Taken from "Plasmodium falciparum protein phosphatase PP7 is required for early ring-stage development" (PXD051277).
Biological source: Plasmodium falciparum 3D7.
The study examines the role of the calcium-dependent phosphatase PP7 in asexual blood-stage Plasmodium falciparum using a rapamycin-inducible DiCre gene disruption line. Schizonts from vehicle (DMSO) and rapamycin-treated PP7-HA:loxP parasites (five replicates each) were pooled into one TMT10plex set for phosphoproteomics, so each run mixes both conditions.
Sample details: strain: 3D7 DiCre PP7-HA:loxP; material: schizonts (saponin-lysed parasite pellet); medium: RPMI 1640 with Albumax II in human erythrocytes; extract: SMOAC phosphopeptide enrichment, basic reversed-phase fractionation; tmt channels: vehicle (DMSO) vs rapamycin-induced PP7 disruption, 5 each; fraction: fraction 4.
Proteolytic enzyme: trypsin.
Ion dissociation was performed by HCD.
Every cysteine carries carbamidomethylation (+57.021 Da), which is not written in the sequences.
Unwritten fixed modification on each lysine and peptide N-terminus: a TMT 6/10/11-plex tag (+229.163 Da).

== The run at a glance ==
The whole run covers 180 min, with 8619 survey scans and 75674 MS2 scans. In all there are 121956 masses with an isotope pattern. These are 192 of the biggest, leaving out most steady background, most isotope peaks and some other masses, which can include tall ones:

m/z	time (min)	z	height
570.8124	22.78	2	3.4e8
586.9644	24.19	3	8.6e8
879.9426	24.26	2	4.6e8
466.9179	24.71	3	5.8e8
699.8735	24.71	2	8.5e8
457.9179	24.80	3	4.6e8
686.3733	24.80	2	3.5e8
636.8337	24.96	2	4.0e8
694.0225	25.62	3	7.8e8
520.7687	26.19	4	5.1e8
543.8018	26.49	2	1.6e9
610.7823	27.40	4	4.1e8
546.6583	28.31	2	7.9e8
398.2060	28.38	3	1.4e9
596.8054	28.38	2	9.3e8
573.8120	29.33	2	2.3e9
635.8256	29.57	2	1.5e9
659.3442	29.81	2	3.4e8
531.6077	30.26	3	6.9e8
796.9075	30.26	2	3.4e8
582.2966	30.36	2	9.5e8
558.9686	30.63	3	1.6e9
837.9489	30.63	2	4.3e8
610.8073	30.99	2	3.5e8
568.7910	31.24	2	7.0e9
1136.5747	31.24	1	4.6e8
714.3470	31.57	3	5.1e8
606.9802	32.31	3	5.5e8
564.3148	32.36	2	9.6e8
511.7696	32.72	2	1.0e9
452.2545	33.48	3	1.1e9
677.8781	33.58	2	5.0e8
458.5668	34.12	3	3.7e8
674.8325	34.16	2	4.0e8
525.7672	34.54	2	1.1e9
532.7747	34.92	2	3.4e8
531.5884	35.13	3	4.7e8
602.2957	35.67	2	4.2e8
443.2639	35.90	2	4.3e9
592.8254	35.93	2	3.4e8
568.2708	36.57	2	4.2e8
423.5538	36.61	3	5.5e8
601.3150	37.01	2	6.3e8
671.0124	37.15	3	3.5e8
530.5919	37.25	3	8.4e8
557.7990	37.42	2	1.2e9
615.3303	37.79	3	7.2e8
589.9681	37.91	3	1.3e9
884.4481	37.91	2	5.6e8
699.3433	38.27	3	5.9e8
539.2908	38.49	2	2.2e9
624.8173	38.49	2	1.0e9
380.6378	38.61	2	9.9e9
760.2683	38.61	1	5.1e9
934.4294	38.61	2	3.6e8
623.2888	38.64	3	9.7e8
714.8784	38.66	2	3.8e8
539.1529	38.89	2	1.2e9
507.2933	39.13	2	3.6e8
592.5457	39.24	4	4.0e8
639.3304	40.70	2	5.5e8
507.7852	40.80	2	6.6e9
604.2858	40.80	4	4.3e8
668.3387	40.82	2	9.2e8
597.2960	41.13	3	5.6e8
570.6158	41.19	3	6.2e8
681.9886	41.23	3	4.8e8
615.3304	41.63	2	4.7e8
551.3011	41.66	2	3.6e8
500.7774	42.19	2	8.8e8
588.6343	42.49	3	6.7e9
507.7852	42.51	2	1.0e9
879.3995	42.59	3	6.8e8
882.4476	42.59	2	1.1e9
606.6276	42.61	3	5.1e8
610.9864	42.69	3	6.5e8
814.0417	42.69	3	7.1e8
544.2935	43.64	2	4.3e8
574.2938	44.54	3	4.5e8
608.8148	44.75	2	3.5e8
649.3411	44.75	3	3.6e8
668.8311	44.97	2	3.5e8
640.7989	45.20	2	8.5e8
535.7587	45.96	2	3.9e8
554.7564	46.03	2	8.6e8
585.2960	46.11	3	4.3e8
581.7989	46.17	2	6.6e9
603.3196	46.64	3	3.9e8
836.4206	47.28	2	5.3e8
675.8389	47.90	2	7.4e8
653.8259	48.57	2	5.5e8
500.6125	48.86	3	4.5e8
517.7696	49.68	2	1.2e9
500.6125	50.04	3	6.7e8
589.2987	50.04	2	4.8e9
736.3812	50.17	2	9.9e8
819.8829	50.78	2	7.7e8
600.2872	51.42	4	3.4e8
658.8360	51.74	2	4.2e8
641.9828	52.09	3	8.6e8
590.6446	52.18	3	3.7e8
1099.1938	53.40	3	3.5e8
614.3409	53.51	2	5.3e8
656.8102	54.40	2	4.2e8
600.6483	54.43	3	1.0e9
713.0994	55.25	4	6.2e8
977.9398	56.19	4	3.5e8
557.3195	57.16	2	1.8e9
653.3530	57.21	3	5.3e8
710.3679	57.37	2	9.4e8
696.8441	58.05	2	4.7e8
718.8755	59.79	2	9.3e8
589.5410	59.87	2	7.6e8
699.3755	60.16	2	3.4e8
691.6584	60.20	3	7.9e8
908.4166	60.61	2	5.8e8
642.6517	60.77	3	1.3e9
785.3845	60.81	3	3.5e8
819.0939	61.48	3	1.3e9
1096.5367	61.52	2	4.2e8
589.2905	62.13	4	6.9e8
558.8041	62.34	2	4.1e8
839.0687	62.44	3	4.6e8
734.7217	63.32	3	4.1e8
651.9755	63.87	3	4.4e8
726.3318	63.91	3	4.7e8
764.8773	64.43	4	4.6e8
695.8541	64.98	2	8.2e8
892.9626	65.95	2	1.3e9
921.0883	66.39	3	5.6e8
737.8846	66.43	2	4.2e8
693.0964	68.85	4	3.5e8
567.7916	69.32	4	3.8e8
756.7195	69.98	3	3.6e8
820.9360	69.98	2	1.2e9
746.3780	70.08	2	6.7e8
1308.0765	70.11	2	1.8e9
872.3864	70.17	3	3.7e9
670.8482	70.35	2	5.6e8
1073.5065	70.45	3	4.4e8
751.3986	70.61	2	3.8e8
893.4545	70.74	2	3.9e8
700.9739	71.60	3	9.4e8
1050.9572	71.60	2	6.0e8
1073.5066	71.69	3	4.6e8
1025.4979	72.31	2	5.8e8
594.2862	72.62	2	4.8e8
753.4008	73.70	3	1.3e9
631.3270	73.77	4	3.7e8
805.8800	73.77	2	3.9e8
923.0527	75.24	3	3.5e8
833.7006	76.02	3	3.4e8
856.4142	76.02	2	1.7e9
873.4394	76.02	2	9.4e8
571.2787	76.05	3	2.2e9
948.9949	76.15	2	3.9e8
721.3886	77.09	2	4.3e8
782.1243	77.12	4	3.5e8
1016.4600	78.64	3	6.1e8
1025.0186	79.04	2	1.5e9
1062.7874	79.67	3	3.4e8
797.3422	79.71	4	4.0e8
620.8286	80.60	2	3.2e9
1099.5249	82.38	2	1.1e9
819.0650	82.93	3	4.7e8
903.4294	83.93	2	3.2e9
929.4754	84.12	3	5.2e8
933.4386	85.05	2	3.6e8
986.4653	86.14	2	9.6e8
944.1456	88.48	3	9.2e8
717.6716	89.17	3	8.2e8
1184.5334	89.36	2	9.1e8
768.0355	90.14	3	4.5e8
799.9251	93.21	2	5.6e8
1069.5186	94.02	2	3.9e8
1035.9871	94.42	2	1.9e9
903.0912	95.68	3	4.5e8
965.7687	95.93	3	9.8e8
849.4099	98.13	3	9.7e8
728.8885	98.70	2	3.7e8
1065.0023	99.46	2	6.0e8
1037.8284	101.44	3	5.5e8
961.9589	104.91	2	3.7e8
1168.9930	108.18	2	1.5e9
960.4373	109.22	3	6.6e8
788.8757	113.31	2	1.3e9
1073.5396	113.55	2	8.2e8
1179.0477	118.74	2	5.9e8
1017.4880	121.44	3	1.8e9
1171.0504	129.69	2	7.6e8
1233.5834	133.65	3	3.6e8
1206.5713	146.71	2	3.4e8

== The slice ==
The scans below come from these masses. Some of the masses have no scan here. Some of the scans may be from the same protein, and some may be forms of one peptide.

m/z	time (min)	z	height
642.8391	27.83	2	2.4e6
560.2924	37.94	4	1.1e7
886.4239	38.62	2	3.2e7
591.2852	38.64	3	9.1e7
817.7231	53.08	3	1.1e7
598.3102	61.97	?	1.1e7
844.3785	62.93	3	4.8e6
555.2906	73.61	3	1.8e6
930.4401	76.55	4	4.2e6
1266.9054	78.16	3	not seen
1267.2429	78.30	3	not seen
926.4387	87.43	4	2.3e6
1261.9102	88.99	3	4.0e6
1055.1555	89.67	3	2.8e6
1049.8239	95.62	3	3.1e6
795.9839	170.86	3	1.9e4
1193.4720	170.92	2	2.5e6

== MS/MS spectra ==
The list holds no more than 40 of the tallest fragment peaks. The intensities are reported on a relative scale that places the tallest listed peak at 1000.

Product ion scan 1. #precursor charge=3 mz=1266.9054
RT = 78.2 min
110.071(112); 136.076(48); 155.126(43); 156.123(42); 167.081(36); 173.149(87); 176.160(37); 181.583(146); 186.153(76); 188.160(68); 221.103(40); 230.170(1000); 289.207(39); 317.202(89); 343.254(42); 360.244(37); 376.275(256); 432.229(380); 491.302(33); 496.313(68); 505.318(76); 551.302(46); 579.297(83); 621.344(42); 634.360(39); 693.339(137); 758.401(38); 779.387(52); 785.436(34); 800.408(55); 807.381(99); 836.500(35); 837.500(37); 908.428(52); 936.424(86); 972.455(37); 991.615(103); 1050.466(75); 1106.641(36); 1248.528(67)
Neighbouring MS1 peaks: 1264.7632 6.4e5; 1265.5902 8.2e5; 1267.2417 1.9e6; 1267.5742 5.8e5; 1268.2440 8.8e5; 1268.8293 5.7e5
Interpretation: SDFNNENM(+15.99)DELNVS(+79.97)PTHT(+79.97)EIDKEEK
Confidence in the match: 0.50
Alternative assignments: SDFNNENM(+15.99)DELNVS(+79.97)PT(+79.97)HTEIDKEEK (0.40); SDFNNENM(+15.99)DELNVSPT(+79.97)HT(+79.97)EIDKEEK (0.10)
The peaks do not settle the modification site.
Labelled peaks under the best match: y1 at 376.275, y2 at 505.318, y3 at 634.360, y4 at 991.615, y4^2 at 496.313, y5 at 1106.641, b1 at 317.202, b2 at 432.229, b3 at 579.297, b4 at 693.339, b5 at 807.381, b6 at 936.424, b7 at 1050.466, b9-64 at 1248.528, a1 at 289.207, a3 at 551.302, a5 at 779.387, a6 at 908.428, immonium H at 110.071, whole tag at 230.170

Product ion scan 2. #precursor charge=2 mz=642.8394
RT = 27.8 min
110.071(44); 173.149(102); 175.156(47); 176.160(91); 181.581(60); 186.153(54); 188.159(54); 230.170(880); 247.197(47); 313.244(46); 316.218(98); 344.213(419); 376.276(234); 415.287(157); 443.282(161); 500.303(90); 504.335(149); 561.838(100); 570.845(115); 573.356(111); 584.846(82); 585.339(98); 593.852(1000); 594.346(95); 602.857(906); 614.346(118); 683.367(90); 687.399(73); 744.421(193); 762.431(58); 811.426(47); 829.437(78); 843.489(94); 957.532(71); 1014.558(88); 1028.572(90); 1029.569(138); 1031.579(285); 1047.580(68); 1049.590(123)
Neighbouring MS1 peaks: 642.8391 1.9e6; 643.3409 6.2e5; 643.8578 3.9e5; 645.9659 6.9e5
Interpretation: NVGNS(+79.97)QK
Confidence in the match: 0.99
Labelled peaks: y1 at 376.276, y2 at 504.335, b1 at 344.213, b2 at 443.282, b3 at 500.303, b4 at 614.346, y3-98 at 573.356, y4-98 at 687.399, y5-98 at 744.421, y6-98 at 843.489, b5-98 at 683.367, b6-98 at 811.426, a1 at 316.218, a2 at 415.287, prec-98^2 at 593.852, whole tag at 230.170

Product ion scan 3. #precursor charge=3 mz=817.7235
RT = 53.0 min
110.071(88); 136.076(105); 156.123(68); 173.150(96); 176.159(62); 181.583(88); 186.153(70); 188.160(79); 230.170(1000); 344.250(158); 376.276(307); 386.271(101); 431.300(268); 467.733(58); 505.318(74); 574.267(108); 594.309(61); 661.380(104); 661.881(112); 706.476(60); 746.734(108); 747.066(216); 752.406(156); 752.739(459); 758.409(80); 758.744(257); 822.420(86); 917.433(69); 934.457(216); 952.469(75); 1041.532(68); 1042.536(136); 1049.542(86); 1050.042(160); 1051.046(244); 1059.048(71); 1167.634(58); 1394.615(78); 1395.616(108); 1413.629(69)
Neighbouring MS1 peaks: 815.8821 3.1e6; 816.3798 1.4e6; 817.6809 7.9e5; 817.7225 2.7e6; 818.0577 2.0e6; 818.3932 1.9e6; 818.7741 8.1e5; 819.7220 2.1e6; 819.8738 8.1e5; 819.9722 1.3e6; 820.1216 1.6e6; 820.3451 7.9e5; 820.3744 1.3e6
Interpretation: RS(+79.97)NYSDFS(+79.97)EDQKK
Confidence in the match: 0.45
Alternative assignments: RSNYS(+79.97)DFS(+79.97)EDQKK (0.45)
The peaks do not settle the modification site.
Labelled peaks under the best match: y1 at 376.276, y3^2 at 431.300, b1 at 386.271, y7-98^2 at 661.380, b6-98 at 934.457, b6-98^2 at 467.733, immonium Y at 136.076, whole tag at 230.170, y7-98^2+i at 661.881

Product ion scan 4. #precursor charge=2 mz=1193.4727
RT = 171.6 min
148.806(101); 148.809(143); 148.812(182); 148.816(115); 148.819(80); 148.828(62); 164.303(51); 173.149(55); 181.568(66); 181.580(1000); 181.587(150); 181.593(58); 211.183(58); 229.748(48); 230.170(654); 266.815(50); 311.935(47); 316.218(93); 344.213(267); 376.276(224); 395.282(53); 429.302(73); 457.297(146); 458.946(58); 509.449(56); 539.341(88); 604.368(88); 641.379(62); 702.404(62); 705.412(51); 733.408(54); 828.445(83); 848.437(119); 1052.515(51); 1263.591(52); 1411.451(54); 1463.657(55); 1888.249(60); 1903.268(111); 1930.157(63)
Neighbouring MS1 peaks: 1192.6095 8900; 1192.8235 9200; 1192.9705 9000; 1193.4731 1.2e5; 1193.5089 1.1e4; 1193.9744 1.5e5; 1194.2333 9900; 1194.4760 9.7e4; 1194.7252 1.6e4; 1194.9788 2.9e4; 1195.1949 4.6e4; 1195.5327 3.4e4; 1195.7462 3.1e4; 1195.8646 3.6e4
Interpretation: NLFEDY(+79.97)S(+79.97)SDGS(+79.97)YYK
Confidence in the match: 0.35
Alternative assignments: NLFEDY(+79.97)SS(+79.97)DGS(+79.97)YYK (0.35); NLFEDYS(+79.97)S(+79.97)DGS(+79.97)YYK (0.25)
The peaks do not settle the modification site.
Labelled peaks under the best match: y1 at 376.276, y2 at 539.341, y3 at 702.404, b1 at 344.213, b2 at 457.297, b3 at 604.368, b4 at 733.408, b5 at 848.437, y5-98 at 828.445, a1 at 316.218, a2 at 429.302, a4 at 705.412, whole tag at 230.170

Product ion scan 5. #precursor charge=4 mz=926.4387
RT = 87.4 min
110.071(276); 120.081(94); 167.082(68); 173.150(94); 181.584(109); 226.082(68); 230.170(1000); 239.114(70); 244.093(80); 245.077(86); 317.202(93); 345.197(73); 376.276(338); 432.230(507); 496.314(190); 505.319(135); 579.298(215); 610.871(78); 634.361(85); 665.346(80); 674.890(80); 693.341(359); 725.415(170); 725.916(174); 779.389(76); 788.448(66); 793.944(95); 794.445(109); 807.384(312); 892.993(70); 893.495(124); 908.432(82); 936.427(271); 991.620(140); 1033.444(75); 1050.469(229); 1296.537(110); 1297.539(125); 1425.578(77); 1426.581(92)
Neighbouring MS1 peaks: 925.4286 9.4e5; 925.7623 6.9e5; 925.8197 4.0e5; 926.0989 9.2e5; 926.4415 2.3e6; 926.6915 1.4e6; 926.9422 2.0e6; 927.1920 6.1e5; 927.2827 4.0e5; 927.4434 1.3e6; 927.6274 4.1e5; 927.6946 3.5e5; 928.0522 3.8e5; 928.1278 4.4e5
Interpretation: SDFNNENMDELNVS(+79.97)PTHTEIDKEEK
Confidence in the match: 0.98
Labelled peaks: y1 at 376.276, y2 at 505.319, y3 at 634.361, y4 at 991.620, y4^2 at 496.314, y7^2 at 674.890, y8^2 at 725.415, y9^2 at 793.944, y11^2 at 892.993, b1 at 317.202, b2 at 432.230, b3 at 579.298, b4 at 693.341, b5 at 807.384, b6 at 936.427, b7 at 1050.469, b9 at 1296.537, b10 at 1425.578, b7-17 at 1033.444, a4 at 665.346, a5 at 779.389, a6 at 908.432, NE-18 internal at 226.082, TH internal at 239.114, NE internal at 244.093, DE internal at 245.077, immonium H at 110.071, immonium F at 120.081, whole tag at 230.170, y8^2+i at 725.916, y9^2+i at 794.445, y11^2+i at 893.495, b9+i at 1297.539, b10+i at 1426.581

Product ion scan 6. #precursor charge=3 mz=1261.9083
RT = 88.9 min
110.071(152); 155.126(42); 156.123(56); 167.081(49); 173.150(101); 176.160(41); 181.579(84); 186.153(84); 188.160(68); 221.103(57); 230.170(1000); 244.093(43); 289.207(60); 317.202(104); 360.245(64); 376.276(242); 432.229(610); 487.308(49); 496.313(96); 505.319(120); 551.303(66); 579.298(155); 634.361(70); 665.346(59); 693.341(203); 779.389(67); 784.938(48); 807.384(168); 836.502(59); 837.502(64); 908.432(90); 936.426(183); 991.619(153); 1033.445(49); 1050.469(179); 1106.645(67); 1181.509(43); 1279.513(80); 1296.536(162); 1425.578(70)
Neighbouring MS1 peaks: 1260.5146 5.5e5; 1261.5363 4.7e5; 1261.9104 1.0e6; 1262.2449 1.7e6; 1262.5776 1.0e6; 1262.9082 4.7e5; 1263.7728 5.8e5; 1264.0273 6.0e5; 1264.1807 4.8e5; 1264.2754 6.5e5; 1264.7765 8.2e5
Interpretation: SDFNNENMDELNVS(+79.97)PTHT(+79.97)EIDKEEK as its M+1 isotope
Confidence in the match: 0.70
Alternative assignments: SDFNNENMDELNVSPT(+79.97)HT(+79.97)EIDKEEK as its M+1 isotope (0.25)
The peaks do not settle the modification site.
Labelled peaks under the best match: y1 at 376.276, y2 at 505.319, y3 at 634.361, y4 at 991.619, y4^2 at 496.313, y5 at 1106.645, b1 at 317.202, b2 at 432.229, b3 at 579.298, b4 at 693.341, b5 at 807.384, b6 at 936.426, b7 at 1050.469, b8 at 1181.509, b9 at 1296.536, b10 at 1425.578, y2-18 at 487.308, y9-98^2 at 784.938, b7-17 at 1033.445, b9-17 at 1279.513, a1 at 289.207, a3 at 551.303, a4 at 665.346, a5 at 779.389, a6 at 908.432, NE internal at 244.093, immonium H at 110.071, whole tag at 230.170

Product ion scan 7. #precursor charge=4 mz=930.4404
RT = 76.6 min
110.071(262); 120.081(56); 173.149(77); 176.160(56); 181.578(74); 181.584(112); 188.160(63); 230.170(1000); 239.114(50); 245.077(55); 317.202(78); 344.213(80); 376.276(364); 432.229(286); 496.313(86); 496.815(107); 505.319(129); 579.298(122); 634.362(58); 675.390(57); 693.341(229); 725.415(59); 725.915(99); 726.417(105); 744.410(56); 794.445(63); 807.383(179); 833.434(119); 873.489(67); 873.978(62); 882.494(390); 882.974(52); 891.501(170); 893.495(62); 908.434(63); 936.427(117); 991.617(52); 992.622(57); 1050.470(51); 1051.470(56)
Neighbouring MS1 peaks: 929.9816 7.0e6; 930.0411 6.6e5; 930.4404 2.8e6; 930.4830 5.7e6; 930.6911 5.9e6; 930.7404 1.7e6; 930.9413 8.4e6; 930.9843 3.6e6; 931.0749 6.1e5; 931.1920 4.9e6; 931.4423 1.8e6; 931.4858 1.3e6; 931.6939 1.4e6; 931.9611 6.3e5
Compared with scan 5, this peptide measures about 16.01 Da heavier. Recurring here: scan 5's b6, b7, y1, y2, y3, y4, y4^2 and y8^2.
Interpretation: SDFNNENM(+15.99)DELNVS(+79.97)PTHTEIDKEEK
Confidence in the match: 0.80
Alternative assignments: SDFNNENM(+15.99)DELNVSPT(+79.97)HTEIDKEEK (0.15)
The peaks do not settle the modification site.
Labelled peaks under the best match: y1 at 376.276, y2 at 505.319, y3 at 634.362, y4 at 991.617, y4^2 at 496.313, y8^2 at 725.415, b1 at 317.202, b2 at 432.229, b3 at 579.298, b4 at 693.341, b5 at 807.383, b6 at 936.427, b7 at 1050.470, a6 at 908.434, TH internal at 239.114, DE internal at 245.077, immonium H at 110.071, immonium F at 120.081, whole tag at 230.170, y4^2+i at 496.815, y8^2+i at 725.915, y8^2+2i at 726.417, y4+i at 992.622, b7+i at 1051.470

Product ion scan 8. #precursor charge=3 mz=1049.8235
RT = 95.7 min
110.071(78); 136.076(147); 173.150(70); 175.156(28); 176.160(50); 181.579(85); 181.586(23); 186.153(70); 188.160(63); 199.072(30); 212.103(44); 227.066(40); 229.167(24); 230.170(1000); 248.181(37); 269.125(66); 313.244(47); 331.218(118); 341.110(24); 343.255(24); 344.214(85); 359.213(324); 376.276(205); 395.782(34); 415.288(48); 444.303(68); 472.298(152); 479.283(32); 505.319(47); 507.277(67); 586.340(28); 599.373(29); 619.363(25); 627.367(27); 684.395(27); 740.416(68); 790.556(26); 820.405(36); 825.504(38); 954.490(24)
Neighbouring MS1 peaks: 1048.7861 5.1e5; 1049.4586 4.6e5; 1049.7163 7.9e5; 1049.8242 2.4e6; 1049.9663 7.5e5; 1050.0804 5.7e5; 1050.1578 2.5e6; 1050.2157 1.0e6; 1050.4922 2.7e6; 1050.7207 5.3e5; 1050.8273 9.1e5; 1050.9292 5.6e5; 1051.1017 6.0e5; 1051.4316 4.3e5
Interpretation: ELPNGIPDGKPNDMS(+79.97)S(+79.97)EENEK
Confidence in the match: 0.90
Labelled peaks: y1 at 376.276, y2 at 505.319, y3 at 619.363, b1 at 359.213, b2 at 472.298, b5 at 740.416, a1 at 331.218, a2 at 444.303, PNG internal at 269.125, PDGK internal at 627.367, whole tag at 230.170

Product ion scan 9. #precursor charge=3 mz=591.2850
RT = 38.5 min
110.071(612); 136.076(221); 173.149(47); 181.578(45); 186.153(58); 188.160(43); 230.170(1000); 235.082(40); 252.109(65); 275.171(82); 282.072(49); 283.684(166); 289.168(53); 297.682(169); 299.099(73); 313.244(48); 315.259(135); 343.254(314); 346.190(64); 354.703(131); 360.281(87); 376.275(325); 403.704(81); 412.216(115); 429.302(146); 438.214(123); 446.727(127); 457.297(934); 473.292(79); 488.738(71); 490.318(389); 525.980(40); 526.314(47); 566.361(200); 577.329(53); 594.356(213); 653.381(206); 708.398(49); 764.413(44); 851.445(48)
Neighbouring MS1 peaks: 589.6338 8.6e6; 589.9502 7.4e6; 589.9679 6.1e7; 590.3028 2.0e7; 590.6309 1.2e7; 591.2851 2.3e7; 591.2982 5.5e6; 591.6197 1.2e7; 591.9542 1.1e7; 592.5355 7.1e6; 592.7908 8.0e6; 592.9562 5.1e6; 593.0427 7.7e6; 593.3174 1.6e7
Interpretation: LNHNDS(+79.97)EYNK
Confidence in the match: 0.99
Labelled peaks: y1 at 376.275, y2 at 490.318, y3 at 653.381, b1 at 343.254, b2 at 457.297, b3 at 594.356, b3^2 at 297.682, b4 at 708.398, b4^2 at 354.703, b5^2 at 412.216, y2-17 at 473.292, y4-18 at 764.413, y5-98 at 851.445, b3-17 at 577.329, b3-17^2 at 289.168, b4-17^2 at 346.190, b5-17^2 at 403.704, b6-98^2 at 446.727, a1 at 315.259, a2 at 429.302, a3 at 566.361, NH internal at 252.109, immonium H at 110.071, immonium Y at 136.076, whole tag at 230.170

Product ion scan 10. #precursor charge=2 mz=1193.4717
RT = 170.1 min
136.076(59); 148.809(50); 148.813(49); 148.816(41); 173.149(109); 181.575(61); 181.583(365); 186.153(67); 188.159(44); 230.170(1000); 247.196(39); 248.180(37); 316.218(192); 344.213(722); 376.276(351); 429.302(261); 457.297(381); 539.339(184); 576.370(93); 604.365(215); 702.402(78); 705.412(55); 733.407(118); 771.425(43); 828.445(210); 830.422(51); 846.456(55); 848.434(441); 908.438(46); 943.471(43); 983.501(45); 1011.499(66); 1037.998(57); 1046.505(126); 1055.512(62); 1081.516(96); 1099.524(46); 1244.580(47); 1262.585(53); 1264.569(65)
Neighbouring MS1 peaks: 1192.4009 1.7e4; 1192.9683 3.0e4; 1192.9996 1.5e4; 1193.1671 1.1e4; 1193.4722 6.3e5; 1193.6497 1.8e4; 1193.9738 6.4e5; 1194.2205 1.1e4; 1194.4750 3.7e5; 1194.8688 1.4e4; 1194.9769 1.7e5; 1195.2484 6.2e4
Interpretation: NLFEDYS(+79.97)S(+79.97)DGS(+79.97)YYK
Confidence in the match: 0.90
Labelled peaks: y1 at 376.276, y2 at 539.339, y3 at 702.402, b1 at 344.213, b2 at 457.297, b3 at 604.365, b4 at 733.407, b5 at 848.434, b6 at 1011.499, y4-98 at 771.425, y5-98 at 828.445, y6-98 at 943.471, b5-18 at 830.422, a1 at 316.218, a2 at 429.302, a3 at 576.370, a4 at 705.412, a6 at 983.501, immonium Y at 136.076, whole tag at 230.170

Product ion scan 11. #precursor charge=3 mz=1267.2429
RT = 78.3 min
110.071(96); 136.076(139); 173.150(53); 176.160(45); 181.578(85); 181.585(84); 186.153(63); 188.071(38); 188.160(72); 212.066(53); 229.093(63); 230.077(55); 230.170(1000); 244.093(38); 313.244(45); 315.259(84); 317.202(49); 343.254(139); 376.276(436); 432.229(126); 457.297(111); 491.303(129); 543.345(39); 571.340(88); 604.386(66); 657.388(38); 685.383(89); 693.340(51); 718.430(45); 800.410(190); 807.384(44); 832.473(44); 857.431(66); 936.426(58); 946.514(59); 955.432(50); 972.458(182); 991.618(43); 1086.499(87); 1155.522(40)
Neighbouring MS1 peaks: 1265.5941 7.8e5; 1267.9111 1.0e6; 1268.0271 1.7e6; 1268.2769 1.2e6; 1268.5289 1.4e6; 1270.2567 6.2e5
Interpretation: SDFNNENM(+15.99)DELNVS(+79.97)PTHT(+79.97)EIDKEEK as its M+1 isotope
Confidence in the match: 0.45
Alternative assignments: SDFNNENM(+15.99)DELNVS(+79.97)PT(+79.97)HTEIDKEEK as its M+1 isotope (0.35); SDFNNENM(+15.99)DELNVSPT(+79.97)HT(+79.97)EIDKEEK as its M+1 isotope (0.10)
The peaks do not settle the modification site.
Labelled peaks under the best match: y1 at 376.276, y4 at 991.618, b1 at 317.202, b2 at 432.229, b4 at 693.340, b5 at 807.384, b6 at 936.426, immonium H at 110.071, whole tag at 230.170

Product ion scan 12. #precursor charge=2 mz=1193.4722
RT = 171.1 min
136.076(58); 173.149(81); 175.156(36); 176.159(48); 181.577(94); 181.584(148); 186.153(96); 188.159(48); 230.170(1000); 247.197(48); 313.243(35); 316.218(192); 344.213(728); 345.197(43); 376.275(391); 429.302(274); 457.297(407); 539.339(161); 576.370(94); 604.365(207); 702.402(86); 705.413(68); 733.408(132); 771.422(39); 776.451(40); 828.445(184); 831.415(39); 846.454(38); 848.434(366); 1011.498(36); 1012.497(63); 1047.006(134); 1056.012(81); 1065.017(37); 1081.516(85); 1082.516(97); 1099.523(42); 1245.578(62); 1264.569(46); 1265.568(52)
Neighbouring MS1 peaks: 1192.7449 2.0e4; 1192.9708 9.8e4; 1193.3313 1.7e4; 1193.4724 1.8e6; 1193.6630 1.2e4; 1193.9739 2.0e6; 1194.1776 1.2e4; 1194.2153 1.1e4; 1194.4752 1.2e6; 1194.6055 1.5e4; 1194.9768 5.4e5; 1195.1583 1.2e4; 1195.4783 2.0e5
Same precursor as scan 10. The peaks in common include that scan's b2, b3, b4, b5, b6, y1, y2 and y3.
Interpretation: NLFEDYS(+79.97)S(+79.97)DGS(+79.97)YYK
Confidence in the match: 0.90
Labelled peaks: y1 at 376.275, y2 at 539.339, y3 at 702.402, b1 at 344.213, b2 at 457.297, b3 at 604.365, b4 at 733.408, b5 at 848.434, b6 at 1011.498, y4-98 at 771.422, y5-98 at 828.445, b5-17 at 831.415, a1 at 316.218, a2 at 429.302, a3 at 576.370, a4 at 705.413, immonium Y at 136.076, whole tag at 230.170

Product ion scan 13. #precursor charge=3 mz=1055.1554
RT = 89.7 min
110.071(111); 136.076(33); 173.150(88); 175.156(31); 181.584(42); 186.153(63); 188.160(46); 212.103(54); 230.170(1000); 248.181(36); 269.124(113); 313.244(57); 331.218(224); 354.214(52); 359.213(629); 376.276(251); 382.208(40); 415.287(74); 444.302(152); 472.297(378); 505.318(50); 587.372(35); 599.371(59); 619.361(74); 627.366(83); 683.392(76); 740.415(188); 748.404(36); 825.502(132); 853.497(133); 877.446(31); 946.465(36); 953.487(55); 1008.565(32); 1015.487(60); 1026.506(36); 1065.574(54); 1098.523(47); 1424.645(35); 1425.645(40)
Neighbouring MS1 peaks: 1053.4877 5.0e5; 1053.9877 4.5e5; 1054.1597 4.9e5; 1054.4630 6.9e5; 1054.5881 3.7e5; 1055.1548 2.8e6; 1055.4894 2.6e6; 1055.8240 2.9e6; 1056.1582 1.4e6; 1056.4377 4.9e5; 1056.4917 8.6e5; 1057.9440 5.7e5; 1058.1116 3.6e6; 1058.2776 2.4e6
Relative to scan 8, this peptide measures about 16.00 Da heavier. Recurring here: scan 8's b1, b2, b5, y1, y2 and y3.
Interpretation: ELPNGIPDGKPNDM(+15.99)S(+79.97)S(+79.97)EENEK
Confidence in the match: 0.99
Labelled peaks: y1 at 376.276, y2 at 505.318, y3 at 619.361, y4 at 748.404, y5 at 877.446, b1 at 359.213, b2 at 472.297, b4 at 683.392, b5 at 740.415, b6 at 853.497, b8 at 1065.574, y6-98 at 946.465, a1 at 331.218, a2 at 444.302, a6 at 825.502, PN internal at 212.103, PNG internal at 269.124, LPNG internal at 382.208, GK internal at 415.287, PDGK internal at 627.366, whole tag at 230.170

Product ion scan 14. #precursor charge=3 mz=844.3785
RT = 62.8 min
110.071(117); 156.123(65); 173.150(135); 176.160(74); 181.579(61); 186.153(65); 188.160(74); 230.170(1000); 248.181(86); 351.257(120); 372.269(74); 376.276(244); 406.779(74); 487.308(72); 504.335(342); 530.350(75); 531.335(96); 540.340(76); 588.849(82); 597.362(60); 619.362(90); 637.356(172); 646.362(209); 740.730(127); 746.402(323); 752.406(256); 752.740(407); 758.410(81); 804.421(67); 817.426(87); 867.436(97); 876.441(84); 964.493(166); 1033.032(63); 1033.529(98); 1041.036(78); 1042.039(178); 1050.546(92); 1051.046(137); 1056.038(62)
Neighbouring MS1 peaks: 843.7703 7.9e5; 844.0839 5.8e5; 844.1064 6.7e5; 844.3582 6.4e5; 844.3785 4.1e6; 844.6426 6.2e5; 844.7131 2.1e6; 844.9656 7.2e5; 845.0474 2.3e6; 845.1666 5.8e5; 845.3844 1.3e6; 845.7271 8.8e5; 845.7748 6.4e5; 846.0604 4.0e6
Interpretation: KRS(+79.97)NYS(+79.97)DFS(+79.97)EDQK
Confidence in the match: 0.45
Alternative assignments: KRS(+79.97)NY(+79.97)SDFS(+79.97)EDQK (0.30); KRSNY(+79.97)S(+79.97)DFS(+79.97)EDQK (0.05)
The peaks do not settle the modification site.
Labelled peaks under the best match: y1 at 376.276, y2 at 504.335, y3 at 619.362, b2^2 at 372.269, y2-17 at 487.308, y5-98 at 817.426, y6-98 at 964.493, b3-98^2 at 406.779, whole tag at 230.170

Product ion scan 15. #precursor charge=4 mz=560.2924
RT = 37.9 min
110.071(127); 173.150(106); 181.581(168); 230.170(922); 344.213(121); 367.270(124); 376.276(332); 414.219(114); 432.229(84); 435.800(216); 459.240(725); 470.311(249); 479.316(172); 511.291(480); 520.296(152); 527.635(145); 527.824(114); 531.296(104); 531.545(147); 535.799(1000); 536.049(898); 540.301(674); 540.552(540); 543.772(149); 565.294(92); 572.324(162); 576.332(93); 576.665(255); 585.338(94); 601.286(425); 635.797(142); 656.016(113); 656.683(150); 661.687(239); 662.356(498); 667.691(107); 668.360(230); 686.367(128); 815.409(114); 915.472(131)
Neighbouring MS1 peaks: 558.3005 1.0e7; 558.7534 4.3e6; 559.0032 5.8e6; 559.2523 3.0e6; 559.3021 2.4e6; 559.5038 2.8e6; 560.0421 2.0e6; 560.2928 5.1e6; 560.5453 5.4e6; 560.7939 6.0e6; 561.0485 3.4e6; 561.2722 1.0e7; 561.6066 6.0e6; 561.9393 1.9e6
Interpretation: NDINERDDS(+79.97)HKK
Confidence in the match: 0.99
Labelled peaks: y1 at 376.276, y2^2 at 367.270, y3^2 at 435.800, b1 at 344.213, b2 at 459.240, b3 at 572.324, b4 at 686.367, b5 at 815.409, b7^2 at 543.772, b8^2 at 601.286, y4-98^2 at 470.311, y5-98^2 at 527.824, y6-98^2 at 585.338, b4-18 at 668.360, b9-98^2 at 635.797, prec-98^4 at 535.799, immonium H at 110.071, whole tag at 230.170, prec-98^4+i at 536.049

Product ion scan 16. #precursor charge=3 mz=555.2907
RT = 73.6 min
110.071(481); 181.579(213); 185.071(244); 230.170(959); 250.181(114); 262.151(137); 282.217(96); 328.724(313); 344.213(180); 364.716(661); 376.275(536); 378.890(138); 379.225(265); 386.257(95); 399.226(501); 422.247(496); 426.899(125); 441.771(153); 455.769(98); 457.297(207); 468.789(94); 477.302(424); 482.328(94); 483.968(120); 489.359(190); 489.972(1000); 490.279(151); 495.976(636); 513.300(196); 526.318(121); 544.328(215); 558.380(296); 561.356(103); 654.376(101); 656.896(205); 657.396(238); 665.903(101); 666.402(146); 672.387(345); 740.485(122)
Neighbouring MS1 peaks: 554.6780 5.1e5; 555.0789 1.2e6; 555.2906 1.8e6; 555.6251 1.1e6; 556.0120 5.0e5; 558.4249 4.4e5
Interpretation: IRNDS(+79.97)LS(+79.97)IK
Confidence in the match: 0.99
Labelled peaks: y1 at 376.275, y2 at 489.359, b2^2 at 250.181, b4^2 at 364.716, y3-98 at 558.380, b2-17 at 482.328, b5-98^2 at 399.226, b6-98^2 at 455.769, whole tag at 230.170

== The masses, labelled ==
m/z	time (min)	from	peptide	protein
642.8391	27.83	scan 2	NVGNS(+79.97)QK	Uncharacterized protein (C0H4X7)
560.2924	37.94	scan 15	NDINERDDS(+79.97)HKK	Uncharacterized protein (C0H4X7)
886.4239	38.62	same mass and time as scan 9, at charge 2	LNHNDS(+79.97)EYNK	Uncharacterized protein (C0H4X7)
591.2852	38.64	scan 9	LNHNDS(+79.97)EYNK	Uncharacterized protein (C0H4X7)
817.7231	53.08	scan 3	RS(+79.97)NYSDFS(+79.97)EDQKK (site uncertain)	Uncharacterized protein (C0H4X7)
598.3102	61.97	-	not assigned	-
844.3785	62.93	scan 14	KRS(+79.97)NYS(+79.97)DFS(+79.97)EDQK (site uncertain)	Uncharacterized protein (C0H4X7)
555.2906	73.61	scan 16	IRNDS(+79.97)LS(+79.97)IK	Uncharacterized protein (C0H4X7)
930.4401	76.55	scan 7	SDFNNENM(+15.99)DELNVS(+79.97)PTHTEIDKEEK (site uncertain)	Uncharacterized protein (C0H4X7)
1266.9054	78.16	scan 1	SDFNNENM(+15.99)DELNVS(+79.97)PTHT(+79.97)EIDKEEK (site uncertain)	Uncharacterized protein (C0H4X7)
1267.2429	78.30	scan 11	SDFNNENM(+15.99)DELNVS(+79.97)PTHT(+79.97)EIDKEEK as its M+1 isotope (site uncertain)	Uncharacterized protein (C0H4X7)
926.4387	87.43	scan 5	SDFNNENMDELNVS(+79.97)PTHTEIDKEEK	Uncharacterized protein (C0H4X7)
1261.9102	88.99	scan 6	SDFNNENMDELNVS(+79.97)PTHT(+79.97)EIDKEEK as its M+1 isotope (site uncertain)	Uncharacterized protein (C0H4X7)
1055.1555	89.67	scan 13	ELPNGIPDGKPNDM(+15.99)S(+79.97)S(+79.97)EENEK	Uncharacterized protein (C0H4X7)
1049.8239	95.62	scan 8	ELPNGIPDGKPNDMS(+79.97)S(+79.97)EENEK	Uncharacterized protein (C0H4X7)
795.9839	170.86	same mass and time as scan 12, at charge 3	NLFEDYS(+79.97)S(+79.97)DGS(+79.97)YYK	Uncharacterized protein (C0H4X7)
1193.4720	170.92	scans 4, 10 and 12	NLFEDYS(+79.97)S(+79.97)DGS(+79.97)YYK	Uncharacterized protein (C0H4X7)

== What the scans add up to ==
- Scans 1, 2, 3, 4, 5, 6, 7, 8, 9, 10, 11, 12, 13, 14, 15 and 16: 9 peptides of Uncharacterized protein (PF3D7_0825000, C0H4X7). These scans cover residues 1072-1092, 1149-1162, 1250-1263, 1340-1351, 1385-1391, 1434-1442, 1484-1493 and 1506-1530 of its 1664 residues.